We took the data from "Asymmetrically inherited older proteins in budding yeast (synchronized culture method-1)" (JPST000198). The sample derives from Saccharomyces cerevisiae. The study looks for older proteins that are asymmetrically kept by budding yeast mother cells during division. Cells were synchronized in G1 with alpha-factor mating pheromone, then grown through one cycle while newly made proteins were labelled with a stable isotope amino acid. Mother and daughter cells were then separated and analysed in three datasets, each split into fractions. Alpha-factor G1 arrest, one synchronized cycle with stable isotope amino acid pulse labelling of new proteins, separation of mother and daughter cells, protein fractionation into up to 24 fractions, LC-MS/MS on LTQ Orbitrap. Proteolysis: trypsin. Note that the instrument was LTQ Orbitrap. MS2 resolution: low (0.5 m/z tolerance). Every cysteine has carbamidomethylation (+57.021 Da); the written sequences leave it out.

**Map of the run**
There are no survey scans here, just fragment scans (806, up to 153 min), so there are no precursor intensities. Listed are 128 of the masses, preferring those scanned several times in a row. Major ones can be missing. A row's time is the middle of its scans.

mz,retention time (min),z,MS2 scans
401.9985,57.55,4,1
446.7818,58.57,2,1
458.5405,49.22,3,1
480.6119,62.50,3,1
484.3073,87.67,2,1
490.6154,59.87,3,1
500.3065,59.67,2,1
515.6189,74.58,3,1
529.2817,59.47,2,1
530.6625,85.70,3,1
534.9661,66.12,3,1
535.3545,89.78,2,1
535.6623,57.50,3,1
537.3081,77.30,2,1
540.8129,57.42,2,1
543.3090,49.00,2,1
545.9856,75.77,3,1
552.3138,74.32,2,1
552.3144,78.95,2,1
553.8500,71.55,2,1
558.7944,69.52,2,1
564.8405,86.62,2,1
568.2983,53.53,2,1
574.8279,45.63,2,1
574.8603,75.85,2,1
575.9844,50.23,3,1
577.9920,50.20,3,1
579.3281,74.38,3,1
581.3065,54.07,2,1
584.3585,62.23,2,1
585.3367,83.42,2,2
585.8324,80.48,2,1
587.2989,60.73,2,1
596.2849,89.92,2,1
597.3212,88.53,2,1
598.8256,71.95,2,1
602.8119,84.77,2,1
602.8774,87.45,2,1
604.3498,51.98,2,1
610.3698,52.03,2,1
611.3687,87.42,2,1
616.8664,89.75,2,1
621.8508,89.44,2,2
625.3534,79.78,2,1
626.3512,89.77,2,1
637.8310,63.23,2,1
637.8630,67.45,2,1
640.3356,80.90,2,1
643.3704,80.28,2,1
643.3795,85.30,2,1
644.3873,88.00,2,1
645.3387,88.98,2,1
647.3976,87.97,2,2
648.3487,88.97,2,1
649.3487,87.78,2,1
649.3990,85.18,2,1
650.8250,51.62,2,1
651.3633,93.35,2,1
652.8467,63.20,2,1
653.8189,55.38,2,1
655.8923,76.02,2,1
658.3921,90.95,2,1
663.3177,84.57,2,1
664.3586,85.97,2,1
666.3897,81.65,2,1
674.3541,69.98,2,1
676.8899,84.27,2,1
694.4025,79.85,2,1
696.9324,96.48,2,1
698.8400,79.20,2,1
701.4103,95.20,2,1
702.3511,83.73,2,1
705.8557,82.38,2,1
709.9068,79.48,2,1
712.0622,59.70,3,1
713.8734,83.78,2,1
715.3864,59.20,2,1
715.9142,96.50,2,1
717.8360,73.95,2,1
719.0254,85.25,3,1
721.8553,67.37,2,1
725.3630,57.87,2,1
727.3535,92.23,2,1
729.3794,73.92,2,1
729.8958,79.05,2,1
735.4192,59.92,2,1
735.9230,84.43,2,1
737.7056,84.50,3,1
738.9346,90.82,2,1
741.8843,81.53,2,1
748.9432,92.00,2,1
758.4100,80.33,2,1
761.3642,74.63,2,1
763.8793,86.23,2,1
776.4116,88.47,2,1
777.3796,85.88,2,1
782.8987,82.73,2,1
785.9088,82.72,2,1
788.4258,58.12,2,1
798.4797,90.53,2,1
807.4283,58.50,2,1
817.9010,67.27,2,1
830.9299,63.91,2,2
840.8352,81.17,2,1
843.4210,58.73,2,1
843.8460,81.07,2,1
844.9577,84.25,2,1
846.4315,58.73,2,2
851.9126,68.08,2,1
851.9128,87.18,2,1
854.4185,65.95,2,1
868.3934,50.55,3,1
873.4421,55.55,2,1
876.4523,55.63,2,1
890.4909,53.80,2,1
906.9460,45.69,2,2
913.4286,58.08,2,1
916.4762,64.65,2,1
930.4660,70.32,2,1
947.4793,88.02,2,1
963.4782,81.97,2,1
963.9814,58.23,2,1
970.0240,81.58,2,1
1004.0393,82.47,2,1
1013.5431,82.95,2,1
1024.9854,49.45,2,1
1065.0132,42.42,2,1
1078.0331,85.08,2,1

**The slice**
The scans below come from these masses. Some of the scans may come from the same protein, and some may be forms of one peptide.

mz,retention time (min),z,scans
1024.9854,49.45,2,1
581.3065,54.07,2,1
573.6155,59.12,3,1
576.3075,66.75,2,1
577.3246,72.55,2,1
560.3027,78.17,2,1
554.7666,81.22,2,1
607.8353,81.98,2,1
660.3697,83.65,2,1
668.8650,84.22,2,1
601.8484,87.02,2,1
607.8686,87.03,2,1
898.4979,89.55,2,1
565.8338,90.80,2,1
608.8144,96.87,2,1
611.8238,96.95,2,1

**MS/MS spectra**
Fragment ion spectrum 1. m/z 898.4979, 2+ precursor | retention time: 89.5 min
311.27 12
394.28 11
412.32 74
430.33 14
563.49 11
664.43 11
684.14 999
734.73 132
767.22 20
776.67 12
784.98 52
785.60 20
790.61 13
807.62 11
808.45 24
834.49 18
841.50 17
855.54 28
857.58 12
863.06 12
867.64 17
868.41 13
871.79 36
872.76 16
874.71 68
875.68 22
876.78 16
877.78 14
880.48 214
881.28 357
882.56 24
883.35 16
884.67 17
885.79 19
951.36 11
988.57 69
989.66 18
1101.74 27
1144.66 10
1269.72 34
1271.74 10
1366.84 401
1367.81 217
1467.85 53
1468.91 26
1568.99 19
Possible sequences:
1. NLTTPPALNPLTTSISR | near certain, 99%
Fragment ions: b4-H2O 412.32 | y6 664.43 | y13++ 684.14 | y14++ 734.73 | y15++ 784.98 | b8 808.45 | y8 874.71 | y8 iso1 875.68 | y9 988.57 | y9 iso1 989.66 | y10 1101.74 | y12 1269.72 | y13 1366.84 | y13 iso1 1367.81 | y14 1467.85 | y14 iso1 1468.91

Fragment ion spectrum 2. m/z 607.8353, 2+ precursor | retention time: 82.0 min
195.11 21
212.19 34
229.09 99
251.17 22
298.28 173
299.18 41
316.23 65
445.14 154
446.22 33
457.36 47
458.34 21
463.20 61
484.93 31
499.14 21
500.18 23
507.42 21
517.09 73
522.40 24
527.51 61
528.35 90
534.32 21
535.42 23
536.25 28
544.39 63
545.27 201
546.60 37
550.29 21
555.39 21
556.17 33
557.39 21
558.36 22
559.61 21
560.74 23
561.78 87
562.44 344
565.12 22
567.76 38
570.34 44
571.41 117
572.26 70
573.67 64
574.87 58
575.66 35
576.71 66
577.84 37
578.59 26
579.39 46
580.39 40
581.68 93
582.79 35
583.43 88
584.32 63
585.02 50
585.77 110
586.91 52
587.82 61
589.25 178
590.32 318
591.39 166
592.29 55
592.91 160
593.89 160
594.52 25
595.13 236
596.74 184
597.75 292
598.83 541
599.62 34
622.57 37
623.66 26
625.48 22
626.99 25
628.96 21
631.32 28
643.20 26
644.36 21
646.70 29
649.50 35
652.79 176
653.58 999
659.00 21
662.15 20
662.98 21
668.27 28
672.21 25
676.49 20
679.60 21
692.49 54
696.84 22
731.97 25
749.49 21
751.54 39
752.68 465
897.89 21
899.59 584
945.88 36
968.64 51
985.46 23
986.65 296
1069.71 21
Possible sequences:
1. NNSFVPVYLR(+6) | near certain, 99%
Fragment ions: b2-NH3 212.19 | b2 229.09 | b3-H2O 298.28 | b3 316.23 | b4-H2O 445.14 | y3 457.36 | b4 463.20 | b5-H2O 544.39 | b5-NH3 545.27 | b5 562.44 | parent-H2O++ 598.83 | y5 653.58 | y6 752.68 | y7 899.59 | y8-H2O 968.64 | y8 986.65

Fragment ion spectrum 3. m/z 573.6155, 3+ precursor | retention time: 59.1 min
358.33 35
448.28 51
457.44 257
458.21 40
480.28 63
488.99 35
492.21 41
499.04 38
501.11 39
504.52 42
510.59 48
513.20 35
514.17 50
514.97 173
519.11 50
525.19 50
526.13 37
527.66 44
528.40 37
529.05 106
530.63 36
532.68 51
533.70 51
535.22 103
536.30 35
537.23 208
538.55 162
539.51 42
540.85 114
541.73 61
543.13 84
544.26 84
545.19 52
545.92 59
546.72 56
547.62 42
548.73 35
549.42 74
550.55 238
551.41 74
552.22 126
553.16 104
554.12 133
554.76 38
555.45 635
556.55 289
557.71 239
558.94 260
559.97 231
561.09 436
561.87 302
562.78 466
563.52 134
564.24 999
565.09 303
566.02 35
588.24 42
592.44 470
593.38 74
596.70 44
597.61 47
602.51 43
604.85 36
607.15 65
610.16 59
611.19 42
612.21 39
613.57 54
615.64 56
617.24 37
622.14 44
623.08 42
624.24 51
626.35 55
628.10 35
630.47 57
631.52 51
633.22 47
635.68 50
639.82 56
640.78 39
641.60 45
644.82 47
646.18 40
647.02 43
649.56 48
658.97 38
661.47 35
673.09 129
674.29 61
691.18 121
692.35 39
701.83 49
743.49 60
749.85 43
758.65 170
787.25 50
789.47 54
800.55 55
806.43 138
Possible sequences:
1. TRPMGSIGIDVGCGNGK | near certain, 99%
Fragment ions: b9++ 457.44 | b10++ 514.97 | y5 535.22 | y5 iso1 536.30 | b11-H2O++ 555.45 | b11++ 564.24 | y6 592.44 | y6 iso1 593.38 | b13++ 673.09 | b7 743.49 | b15++ 758.65 | y8 806.43

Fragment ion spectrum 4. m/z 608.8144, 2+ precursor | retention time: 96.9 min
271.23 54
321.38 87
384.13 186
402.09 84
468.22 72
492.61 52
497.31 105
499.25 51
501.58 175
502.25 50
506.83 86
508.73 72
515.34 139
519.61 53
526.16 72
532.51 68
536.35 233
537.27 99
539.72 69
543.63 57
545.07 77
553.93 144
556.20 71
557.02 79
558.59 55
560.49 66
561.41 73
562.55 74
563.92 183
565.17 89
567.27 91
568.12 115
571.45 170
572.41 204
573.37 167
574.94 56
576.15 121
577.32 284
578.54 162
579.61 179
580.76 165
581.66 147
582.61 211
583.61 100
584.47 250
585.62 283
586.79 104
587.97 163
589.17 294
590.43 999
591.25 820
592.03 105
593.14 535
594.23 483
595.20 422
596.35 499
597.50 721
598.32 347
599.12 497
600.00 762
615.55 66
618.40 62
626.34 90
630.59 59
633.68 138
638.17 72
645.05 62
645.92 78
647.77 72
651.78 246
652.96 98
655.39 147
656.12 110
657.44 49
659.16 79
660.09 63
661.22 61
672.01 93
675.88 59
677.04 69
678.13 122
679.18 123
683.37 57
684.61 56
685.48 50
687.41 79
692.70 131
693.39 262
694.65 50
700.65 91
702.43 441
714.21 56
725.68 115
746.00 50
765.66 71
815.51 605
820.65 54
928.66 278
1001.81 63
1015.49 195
Possible sequences:
1. NSSILSFFSSK | near certain, 99%
Fragment ions: b3-H2O 271.23 | y3 321.38 | b4-H2O 384.13 | b4 402.09 | y4 468.22 | b5-H2O 497.31 | b5 515.34 | b6-H2O 584.47 | parent-H2O++ 600.00 | y6 702.43 | y7 815.51 | y8 928.66 | y9 1015.49

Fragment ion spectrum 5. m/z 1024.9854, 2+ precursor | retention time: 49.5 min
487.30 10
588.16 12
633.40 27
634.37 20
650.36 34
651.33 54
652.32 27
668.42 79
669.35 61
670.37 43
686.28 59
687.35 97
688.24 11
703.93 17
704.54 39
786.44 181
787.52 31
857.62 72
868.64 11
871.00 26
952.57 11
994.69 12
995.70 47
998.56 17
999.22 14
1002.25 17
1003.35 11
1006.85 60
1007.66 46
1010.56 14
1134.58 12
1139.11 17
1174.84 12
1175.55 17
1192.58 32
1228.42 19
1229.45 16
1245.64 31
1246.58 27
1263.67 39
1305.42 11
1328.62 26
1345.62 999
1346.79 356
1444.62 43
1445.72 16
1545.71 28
Possible sequences:
1. NNSSTTVPNNYAPTTSQPR | very likely, 90%
Fragment ions: b7-H2O 686.28 | b7-NH3 687.35 | b7-NH3 iso1 688.24 | b7 704.54 | y7 786.44 | y7 iso1 787.52 | y8 857.62 | b11 1192.58 | b12-H2O 1245.64 | b12 1263.67 | y12-NH3 1328.62 | y12 1345.62 | y12 iso1 1346.79

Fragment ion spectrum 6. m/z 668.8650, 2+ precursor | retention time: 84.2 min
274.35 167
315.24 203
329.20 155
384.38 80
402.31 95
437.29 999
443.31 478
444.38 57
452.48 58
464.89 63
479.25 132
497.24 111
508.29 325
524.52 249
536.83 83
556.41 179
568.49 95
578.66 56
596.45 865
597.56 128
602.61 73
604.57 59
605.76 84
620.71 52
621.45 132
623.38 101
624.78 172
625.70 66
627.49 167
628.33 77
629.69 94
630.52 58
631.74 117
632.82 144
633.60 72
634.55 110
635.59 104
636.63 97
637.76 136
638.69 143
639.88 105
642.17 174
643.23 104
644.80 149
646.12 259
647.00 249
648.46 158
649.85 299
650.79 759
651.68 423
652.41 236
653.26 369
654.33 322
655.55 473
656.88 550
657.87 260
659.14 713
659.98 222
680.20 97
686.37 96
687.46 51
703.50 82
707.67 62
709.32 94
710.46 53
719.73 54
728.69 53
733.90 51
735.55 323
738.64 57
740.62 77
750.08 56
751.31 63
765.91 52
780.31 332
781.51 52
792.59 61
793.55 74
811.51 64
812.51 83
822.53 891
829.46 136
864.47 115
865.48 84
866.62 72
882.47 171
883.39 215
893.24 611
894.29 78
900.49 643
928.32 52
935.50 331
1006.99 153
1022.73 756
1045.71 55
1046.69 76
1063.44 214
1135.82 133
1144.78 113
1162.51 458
Possible sequences:
1. NSLSISNLAYVR | near certain, 99%
Fragment ions: y2 274.35 | b3 315.24 | b4 402.31 | y3 437.29 | b5-H2O 497.24 | y4 508.29 | y10++ 568.49 | y5 621.45 | y6 735.55 | b8-H2O 811.51 | b8-NH3 812.51 | y7 822.53 | b8 829.46 | b9-H2O 882.47 | b9-NH3 883.39 | b9 900.49 | y8 935.50 | y9 1022.73 | b10-H2O 1045.71 | b10 1063.44 | y10 1135.82 | b11 1162.51

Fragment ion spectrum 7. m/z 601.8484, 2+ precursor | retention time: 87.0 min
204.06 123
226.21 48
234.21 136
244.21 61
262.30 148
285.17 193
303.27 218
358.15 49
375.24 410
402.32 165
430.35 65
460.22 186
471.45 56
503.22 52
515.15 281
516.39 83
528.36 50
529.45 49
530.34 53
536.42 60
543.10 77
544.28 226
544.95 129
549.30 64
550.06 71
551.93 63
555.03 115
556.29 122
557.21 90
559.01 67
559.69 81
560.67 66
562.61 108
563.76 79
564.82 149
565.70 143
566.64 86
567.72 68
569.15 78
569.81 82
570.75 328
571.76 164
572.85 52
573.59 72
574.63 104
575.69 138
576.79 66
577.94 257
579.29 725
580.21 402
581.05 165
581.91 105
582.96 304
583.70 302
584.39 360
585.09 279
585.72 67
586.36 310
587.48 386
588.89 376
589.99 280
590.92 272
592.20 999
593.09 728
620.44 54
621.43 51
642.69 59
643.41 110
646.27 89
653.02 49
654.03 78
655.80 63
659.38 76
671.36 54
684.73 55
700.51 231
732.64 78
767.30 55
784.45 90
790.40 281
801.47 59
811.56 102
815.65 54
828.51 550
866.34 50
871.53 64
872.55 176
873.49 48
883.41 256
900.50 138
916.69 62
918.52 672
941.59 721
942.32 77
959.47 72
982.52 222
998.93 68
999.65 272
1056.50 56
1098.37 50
Possible sequences:
1. NFLQNALVVGK | near certain, 99%
Fragment ions: y2 204.06 | a2 234.21 | b2-H2O 244.21 | y3-H2O 285.17 | y3 303.27 | b3-NH3 358.15 | b3 375.24 | y4 402.32 | y9++ 471.45 | b4 503.22 | y10++ 544.95 | y6 586.36 | b6-NH3 671.36 | y7 700.51 | b7-NH3 784.45 | b7 801.47 | y8 828.51 | a8 872.55 | b8-NH3 883.41 | b8 900.50 | y9 941.59 | b9-NH3 982.52 | b9 999.65

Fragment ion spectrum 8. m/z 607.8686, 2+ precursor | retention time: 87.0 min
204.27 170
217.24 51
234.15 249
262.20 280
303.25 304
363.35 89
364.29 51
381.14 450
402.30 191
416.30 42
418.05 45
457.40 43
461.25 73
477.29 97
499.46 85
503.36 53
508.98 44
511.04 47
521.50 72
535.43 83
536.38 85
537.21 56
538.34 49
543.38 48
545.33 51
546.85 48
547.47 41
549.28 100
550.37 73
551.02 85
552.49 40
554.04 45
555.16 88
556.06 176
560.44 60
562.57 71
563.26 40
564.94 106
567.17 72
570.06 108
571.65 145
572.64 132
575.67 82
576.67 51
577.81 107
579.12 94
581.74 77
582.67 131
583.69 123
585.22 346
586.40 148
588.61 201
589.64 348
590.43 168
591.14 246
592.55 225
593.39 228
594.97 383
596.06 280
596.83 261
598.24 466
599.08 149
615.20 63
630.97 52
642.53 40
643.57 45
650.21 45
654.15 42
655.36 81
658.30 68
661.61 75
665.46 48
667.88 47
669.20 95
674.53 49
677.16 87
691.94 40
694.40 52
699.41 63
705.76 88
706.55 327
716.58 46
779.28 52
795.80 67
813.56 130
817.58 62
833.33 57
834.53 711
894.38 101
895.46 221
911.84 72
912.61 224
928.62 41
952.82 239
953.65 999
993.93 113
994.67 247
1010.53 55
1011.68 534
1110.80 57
Possible sequences: no confident match

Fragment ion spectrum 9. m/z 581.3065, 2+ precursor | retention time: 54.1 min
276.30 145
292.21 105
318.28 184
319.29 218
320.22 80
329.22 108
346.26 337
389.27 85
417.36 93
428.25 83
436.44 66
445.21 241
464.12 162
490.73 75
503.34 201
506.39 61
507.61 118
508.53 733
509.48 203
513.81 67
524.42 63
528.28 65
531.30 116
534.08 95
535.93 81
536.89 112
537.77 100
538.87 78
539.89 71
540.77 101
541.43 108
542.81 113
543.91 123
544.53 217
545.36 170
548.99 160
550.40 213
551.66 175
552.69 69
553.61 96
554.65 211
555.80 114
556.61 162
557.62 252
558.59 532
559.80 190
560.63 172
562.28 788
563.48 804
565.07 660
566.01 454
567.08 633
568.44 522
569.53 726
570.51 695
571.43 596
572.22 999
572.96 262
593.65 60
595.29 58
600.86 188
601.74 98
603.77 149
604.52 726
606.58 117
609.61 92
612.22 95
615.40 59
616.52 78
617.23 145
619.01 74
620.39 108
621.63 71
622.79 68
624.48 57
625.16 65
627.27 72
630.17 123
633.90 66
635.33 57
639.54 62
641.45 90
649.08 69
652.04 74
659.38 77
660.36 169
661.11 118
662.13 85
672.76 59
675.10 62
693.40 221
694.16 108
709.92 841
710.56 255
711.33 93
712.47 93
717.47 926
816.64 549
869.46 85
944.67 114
Possible sequences:
1. CGQVITNLTR | very likely, 95%
Fragment ions: y2 276.30 | a3 318.28 | b3-NH3 329.22 | b3 346.26 | y3 389.27 | a4 417.36 | b4-NH3 428.25 | b4 445.21 | y4 503.34 | b5-NH3 541.43 | b5 558.59 | parent-H2O++ 572.22 | y5 604.52 | b6-H2O 641.45 | b6 659.38 | y6 717.47 | y7 816.64 | b8-NH3 869.46 | y8 944.67

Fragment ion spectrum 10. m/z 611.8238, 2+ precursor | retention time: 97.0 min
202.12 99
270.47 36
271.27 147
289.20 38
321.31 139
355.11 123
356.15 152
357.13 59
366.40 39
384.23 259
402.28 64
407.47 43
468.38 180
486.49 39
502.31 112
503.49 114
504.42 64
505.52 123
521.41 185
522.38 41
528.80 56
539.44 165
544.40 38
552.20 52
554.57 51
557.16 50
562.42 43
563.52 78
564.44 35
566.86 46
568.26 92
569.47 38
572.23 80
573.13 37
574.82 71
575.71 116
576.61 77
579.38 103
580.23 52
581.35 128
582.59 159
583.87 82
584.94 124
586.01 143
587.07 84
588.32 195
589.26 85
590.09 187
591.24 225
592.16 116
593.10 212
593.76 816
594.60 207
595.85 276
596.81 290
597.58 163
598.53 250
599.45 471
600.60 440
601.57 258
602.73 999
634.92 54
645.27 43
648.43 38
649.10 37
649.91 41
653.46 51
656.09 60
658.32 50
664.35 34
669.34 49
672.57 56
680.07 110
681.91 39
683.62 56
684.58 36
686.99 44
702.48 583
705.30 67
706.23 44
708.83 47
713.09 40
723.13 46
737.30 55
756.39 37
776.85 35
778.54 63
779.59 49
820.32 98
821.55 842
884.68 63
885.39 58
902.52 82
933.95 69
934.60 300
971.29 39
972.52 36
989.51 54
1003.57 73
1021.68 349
Relative to scan 4, this peptide measures about 6.02 Da heavier. The peaks in common include that scan's b4. Moved by the same mass: that scan's y7 to 821.55, y8 to 934.60, y9 to 1021.68.
Possible sequences:
1. NSSILSFFSSK(+6) | very likely, 85%
Fragment ions: b2 202.12 | b3-H2O 271.27 | b3 289.20 | y6++ 355.11 | b4-H2O 384.23 | b4 402.28 | parent-H2O++ 602.73 | y7 821.55 | y8 934.60 | y9-H2O 1003.57 | y9 1021.68

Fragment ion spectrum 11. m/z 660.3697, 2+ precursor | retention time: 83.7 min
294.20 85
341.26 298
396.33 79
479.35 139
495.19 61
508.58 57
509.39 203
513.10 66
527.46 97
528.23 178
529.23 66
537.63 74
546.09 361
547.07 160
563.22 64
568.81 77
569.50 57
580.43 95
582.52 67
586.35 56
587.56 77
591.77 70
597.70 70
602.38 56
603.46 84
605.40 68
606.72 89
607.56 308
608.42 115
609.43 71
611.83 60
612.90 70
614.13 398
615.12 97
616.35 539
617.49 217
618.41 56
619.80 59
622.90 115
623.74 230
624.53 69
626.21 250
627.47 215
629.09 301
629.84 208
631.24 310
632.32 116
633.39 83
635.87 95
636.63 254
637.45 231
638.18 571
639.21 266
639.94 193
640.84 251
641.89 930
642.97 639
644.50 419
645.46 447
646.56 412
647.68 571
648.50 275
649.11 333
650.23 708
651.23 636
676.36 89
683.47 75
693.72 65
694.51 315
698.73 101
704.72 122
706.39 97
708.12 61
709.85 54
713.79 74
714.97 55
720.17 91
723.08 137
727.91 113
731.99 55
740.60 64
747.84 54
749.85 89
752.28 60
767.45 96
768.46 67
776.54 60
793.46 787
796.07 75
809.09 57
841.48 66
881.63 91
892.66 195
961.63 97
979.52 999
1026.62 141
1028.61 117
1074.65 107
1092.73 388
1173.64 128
Possible sequences:
1. NLISVVNTGQFK | near certain, 99%
Fragment ions: y2 294.20 | b3 341.26 | y4 479.35 | b5-H2O 509.39 | b5 527.46 | y5-NH3 563.22 | y5 580.43 | y11++ 603.46 | y6-H2O 676.36 | y6 694.51 | b7 740.60 | y7 793.46 | b8 841.48 | y8 892.66 | y9 979.52 | b10 1026.62 | y10-H2O 1074.65 | y10 1092.73 | b11 1173.64

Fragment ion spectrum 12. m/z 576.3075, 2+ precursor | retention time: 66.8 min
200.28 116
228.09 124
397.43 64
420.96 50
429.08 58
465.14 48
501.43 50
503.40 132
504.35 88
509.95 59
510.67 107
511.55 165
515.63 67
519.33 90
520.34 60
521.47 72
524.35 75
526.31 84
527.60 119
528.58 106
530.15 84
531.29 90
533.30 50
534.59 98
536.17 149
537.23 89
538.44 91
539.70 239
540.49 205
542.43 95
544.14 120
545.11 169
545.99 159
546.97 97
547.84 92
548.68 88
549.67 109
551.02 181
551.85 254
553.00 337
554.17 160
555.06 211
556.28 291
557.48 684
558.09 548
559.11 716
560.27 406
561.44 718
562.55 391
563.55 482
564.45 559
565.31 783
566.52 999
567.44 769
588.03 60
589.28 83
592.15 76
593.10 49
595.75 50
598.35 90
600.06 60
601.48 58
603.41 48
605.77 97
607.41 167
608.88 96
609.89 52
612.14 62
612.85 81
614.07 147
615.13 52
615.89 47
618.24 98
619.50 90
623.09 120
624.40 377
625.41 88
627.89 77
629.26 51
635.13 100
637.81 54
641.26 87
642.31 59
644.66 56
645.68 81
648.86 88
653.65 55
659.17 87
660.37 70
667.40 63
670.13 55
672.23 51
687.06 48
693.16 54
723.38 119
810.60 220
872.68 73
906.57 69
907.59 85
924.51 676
Possible sequences:
1. NLNSVLNYSK | very likely, 85%
Fragment ions: a2 200.28 | b2 228.09 | y3 397.43 | y5-NH3 607.41 | y5 624.40 | y5 iso1 625.41 | b6 641.26 | y6 723.38 | y7 810.60 | y8-H2O 906.57 | y8-NH3 907.59 | y8 924.51

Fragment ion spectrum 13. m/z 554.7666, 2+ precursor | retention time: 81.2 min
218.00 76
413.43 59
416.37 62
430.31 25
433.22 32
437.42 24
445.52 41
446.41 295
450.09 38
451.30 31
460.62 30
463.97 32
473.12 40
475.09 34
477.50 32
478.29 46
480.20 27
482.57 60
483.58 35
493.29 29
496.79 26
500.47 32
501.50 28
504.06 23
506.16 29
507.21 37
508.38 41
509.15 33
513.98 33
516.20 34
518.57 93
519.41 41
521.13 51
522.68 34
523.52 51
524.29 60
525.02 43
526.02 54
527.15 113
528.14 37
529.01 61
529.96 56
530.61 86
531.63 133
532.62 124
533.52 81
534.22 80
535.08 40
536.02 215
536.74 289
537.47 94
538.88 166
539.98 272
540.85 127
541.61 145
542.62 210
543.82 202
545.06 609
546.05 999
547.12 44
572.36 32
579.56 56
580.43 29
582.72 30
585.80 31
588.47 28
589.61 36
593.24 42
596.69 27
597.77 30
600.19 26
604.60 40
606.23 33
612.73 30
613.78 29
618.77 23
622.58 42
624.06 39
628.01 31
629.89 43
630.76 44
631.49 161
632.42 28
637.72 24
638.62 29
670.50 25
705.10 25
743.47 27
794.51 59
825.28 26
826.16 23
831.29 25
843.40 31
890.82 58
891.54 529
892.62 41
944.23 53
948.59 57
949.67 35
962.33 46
Possible sequences:
1. CGPYSMFLK(+6) | near certain, 98%
Fragment ions: y3 413.43 | y7++ 446.41 | b4 478.29 | parent-H2O++ 546.05 | y5 631.49 | y5 iso1 632.42 | y6 794.51 | b7 843.40 | y7 891.54 | y7 iso1 892.62 | y8 948.59 | y8 iso1 949.67

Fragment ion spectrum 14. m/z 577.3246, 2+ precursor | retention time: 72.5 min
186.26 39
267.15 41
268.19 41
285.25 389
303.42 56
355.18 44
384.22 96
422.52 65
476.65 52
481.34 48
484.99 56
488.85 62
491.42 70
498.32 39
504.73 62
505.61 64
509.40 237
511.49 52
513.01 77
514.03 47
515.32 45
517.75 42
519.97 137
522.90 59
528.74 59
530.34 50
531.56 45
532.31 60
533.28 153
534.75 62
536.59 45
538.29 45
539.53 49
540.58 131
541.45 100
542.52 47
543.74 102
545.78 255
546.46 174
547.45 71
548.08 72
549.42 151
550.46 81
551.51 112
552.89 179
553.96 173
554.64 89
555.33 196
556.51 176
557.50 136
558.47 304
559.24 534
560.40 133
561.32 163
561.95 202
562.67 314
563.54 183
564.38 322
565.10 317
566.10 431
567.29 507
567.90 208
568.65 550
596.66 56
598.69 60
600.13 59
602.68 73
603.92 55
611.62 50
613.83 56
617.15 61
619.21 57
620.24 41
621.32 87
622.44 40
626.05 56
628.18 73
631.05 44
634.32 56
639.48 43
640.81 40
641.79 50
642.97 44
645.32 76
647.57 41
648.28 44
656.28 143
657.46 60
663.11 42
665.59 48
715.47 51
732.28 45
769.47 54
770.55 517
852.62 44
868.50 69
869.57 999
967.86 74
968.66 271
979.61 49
Possible sequences:
1. NAVVNFSLQR(+6) | near certain, 99%
Fragment ions: b2 186.26 | b3-H2O 267.15 | b3-NH3 268.19 | b3 285.25 | b4 384.22 | b5-NH3 481.34 | y4-H2O 491.42 | b5 498.32 | y4 509.40 | parent-H2O++ 568.65 | y5-NH3 639.48 | b6 645.32 | b7-NH3 715.47 | y6 770.55 | y7 869.57 | y8 968.66

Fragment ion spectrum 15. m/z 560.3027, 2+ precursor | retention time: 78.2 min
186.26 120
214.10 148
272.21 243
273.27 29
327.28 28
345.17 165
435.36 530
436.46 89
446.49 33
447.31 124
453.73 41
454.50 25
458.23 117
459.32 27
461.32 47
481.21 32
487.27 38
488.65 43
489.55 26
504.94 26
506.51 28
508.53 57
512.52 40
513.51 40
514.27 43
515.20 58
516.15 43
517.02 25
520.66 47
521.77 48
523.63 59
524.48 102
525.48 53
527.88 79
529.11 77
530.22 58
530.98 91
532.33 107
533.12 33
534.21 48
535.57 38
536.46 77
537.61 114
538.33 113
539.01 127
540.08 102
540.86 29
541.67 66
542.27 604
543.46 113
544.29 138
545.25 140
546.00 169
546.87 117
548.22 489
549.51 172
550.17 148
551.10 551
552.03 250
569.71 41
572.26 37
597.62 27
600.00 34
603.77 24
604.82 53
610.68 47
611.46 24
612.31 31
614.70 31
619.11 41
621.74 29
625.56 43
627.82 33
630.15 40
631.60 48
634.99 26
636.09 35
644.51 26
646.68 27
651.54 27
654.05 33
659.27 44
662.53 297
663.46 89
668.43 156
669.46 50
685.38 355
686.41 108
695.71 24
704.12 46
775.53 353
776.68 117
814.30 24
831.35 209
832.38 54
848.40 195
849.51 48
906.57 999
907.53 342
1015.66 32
Possible sequences:
1. NVMLNIYPR | near certain, 99%
Fragment ions: a2 186.26 | b2 214.10 | y2 272.21 | b3 345.17 | y3 435.36 | y3 iso1 436.46 | b4 458.23 | b4 iso1 459.32 | a5 544.29 | y4 548.22 | parent-H2O++ 551.10 | b5 572.26 | b6-NH3 668.43 | b6-NH3 iso1 669.46 | b6 685.38 | b6 iso1 686.41 | y6 775.53 | y6 iso1 776.68 | b7-NH3 831.35 | b7-NH3 iso1 832.38 | b7 848.40 | b7 iso1 849.51 | y7 906.57 | y7 iso1 907.53

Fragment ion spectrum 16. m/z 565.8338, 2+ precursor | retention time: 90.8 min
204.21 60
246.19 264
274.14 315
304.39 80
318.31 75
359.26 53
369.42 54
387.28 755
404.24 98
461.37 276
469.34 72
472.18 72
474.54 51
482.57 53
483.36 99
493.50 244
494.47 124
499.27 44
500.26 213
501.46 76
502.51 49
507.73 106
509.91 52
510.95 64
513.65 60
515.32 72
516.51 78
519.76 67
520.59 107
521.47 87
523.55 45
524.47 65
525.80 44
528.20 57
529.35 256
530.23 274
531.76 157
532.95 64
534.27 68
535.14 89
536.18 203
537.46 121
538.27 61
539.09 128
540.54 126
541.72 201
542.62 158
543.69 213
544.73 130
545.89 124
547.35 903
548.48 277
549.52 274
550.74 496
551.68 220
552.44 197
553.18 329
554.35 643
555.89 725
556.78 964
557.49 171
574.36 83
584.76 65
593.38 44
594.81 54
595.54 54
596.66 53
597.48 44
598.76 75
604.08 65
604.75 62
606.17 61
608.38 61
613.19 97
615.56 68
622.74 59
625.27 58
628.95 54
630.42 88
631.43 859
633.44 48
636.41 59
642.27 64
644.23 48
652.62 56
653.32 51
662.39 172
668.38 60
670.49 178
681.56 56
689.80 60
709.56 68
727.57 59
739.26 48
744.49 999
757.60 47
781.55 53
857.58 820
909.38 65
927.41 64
Possible sequences:
1. CLILGLGSIGK | near certain, 99%
Fragment ions: y2 204.21 | a2 246.19 | b2 274.14 | a3 359.26 | b3 387.28 | y4 404.24 | y5 461.37 | b4 500.26 | b4 iso1 501.46 | a5 529.35 | parent-H2O++ 556.78 | y6 574.36 | y7 631.43 | b6 670.49 | y8 744.49 | y9 857.58

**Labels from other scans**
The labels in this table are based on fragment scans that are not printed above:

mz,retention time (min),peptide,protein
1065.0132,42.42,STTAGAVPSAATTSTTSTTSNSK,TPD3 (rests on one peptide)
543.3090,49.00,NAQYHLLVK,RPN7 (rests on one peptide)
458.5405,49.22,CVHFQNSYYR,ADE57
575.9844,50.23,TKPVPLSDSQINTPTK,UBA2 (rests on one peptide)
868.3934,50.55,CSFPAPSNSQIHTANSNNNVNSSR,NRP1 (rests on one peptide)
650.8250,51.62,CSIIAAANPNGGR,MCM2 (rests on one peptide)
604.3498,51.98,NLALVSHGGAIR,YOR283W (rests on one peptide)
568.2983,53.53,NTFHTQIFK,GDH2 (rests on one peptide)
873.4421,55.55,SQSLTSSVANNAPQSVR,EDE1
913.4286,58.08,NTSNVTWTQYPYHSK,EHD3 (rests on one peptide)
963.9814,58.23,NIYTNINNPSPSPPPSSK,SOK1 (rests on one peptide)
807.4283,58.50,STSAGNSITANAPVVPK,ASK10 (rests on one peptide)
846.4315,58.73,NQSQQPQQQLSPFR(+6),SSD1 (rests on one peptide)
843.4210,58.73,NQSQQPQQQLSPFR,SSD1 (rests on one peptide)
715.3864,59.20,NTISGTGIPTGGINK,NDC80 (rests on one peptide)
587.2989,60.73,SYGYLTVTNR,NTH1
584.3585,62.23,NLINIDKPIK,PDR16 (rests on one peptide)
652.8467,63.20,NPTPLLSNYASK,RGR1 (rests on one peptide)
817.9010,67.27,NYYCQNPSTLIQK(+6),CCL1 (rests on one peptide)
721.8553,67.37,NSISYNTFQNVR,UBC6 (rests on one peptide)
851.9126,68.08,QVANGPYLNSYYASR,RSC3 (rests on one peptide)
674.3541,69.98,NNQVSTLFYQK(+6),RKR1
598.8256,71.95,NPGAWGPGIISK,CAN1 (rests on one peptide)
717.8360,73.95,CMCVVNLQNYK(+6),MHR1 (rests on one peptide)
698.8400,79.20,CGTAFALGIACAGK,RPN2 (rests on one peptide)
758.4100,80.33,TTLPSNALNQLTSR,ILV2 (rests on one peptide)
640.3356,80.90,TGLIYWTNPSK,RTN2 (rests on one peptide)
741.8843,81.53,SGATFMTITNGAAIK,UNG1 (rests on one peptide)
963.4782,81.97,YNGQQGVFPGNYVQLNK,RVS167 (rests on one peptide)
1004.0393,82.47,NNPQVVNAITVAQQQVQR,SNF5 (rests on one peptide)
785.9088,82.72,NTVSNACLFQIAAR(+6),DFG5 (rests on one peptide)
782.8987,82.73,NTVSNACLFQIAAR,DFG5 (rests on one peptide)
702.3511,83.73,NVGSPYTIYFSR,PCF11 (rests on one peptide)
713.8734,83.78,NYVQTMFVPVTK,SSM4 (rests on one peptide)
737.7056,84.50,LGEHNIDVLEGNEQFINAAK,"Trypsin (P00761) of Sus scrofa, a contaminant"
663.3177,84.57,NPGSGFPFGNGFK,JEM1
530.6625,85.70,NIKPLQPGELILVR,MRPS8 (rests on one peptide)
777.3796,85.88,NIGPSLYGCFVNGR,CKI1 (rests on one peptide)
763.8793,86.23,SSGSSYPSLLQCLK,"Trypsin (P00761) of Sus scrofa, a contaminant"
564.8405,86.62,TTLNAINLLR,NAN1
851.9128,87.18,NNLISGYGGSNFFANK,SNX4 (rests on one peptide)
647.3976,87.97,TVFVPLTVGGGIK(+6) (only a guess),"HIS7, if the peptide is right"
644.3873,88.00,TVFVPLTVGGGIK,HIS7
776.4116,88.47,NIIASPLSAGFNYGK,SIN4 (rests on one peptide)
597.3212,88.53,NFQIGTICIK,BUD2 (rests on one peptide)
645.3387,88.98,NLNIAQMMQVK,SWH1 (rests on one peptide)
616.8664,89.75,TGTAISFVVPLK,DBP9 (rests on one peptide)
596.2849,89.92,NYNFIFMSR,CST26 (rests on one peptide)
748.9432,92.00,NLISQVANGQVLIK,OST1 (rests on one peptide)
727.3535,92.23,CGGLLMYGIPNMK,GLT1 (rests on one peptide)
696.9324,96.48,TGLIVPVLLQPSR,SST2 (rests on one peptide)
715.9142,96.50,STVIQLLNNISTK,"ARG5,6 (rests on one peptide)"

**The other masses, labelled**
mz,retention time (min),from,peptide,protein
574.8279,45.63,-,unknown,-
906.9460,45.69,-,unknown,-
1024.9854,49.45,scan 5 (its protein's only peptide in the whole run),NNSSTTVPNNYAPTTSQPR,ALR1 (rests on one peptide)
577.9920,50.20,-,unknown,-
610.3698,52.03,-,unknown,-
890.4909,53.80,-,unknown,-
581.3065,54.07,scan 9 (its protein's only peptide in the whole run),CGQVITNLTR,WHI2 (rests on one peptide)
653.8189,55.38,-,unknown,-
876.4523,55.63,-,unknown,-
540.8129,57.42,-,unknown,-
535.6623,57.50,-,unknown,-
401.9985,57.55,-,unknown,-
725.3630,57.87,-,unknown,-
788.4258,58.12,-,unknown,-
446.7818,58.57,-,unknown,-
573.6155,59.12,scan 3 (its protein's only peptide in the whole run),TRPMGSIGIDVGCGNGK,TRM9 (rests on one peptide)
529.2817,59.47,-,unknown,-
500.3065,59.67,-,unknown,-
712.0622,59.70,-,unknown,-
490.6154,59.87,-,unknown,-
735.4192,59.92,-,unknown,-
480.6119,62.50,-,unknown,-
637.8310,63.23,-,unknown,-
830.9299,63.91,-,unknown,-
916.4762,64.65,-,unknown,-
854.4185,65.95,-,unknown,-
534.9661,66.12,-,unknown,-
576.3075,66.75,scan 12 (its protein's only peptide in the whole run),NLNSVLNYSK,KCH1 (rests on one peptide)
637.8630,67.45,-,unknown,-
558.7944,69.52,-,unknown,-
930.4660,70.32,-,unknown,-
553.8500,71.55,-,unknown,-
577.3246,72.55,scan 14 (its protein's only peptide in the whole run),NAVVNFSLQR(+6),TSR1 (rests on one peptide)
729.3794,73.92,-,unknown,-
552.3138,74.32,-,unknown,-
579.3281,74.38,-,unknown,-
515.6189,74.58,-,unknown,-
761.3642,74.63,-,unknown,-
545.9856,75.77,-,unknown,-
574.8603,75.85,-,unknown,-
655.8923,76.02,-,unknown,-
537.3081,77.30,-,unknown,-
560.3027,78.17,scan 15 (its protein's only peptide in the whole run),NVMLNIYPR,SKI6 (rests on one peptide)
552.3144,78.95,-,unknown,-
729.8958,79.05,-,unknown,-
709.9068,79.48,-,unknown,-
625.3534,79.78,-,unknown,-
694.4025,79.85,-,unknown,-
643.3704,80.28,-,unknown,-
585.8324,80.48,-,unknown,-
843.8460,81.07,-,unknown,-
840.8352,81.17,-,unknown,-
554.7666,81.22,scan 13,CGPYSMFLK(+6),QNS1
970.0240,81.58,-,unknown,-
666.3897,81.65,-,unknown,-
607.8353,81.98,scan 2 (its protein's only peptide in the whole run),NNSFVPVYLR(+6),KRE33 (rests on one peptide)
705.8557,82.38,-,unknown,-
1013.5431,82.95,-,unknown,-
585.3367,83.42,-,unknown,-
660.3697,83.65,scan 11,NLISVVNTGQFK,COG4
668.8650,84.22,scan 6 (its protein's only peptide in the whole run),NSLSISNLAYVR,SEC10 (rests on one peptide)
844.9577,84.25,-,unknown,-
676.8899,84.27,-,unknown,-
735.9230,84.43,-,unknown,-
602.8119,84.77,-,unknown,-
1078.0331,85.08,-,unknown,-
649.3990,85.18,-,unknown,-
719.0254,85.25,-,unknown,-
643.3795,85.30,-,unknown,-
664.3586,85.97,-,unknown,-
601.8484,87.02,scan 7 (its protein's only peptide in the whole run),NFLQNALVVGK,SIZ1 (rests on one peptide)
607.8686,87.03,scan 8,unknown,-
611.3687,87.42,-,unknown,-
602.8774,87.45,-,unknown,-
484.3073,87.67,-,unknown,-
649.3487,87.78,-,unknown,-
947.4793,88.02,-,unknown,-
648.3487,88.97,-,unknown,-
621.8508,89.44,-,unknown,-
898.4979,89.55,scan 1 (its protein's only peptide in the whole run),NLTTPPALNPLTTSISR,YBR197C (rests on one peptide)
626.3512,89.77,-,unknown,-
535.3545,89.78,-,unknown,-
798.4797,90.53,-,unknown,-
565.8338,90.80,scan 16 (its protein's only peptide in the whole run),CLILGLGSIGK,YGL185C (rests on one peptide)
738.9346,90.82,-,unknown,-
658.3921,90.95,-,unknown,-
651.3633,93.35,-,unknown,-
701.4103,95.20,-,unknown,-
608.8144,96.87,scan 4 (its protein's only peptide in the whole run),NSSILSFFSSK,BOI1 (rests on one peptide)
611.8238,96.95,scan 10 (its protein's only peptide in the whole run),NSSILSFFSSK(+6),BOI1 (rests on one peptide)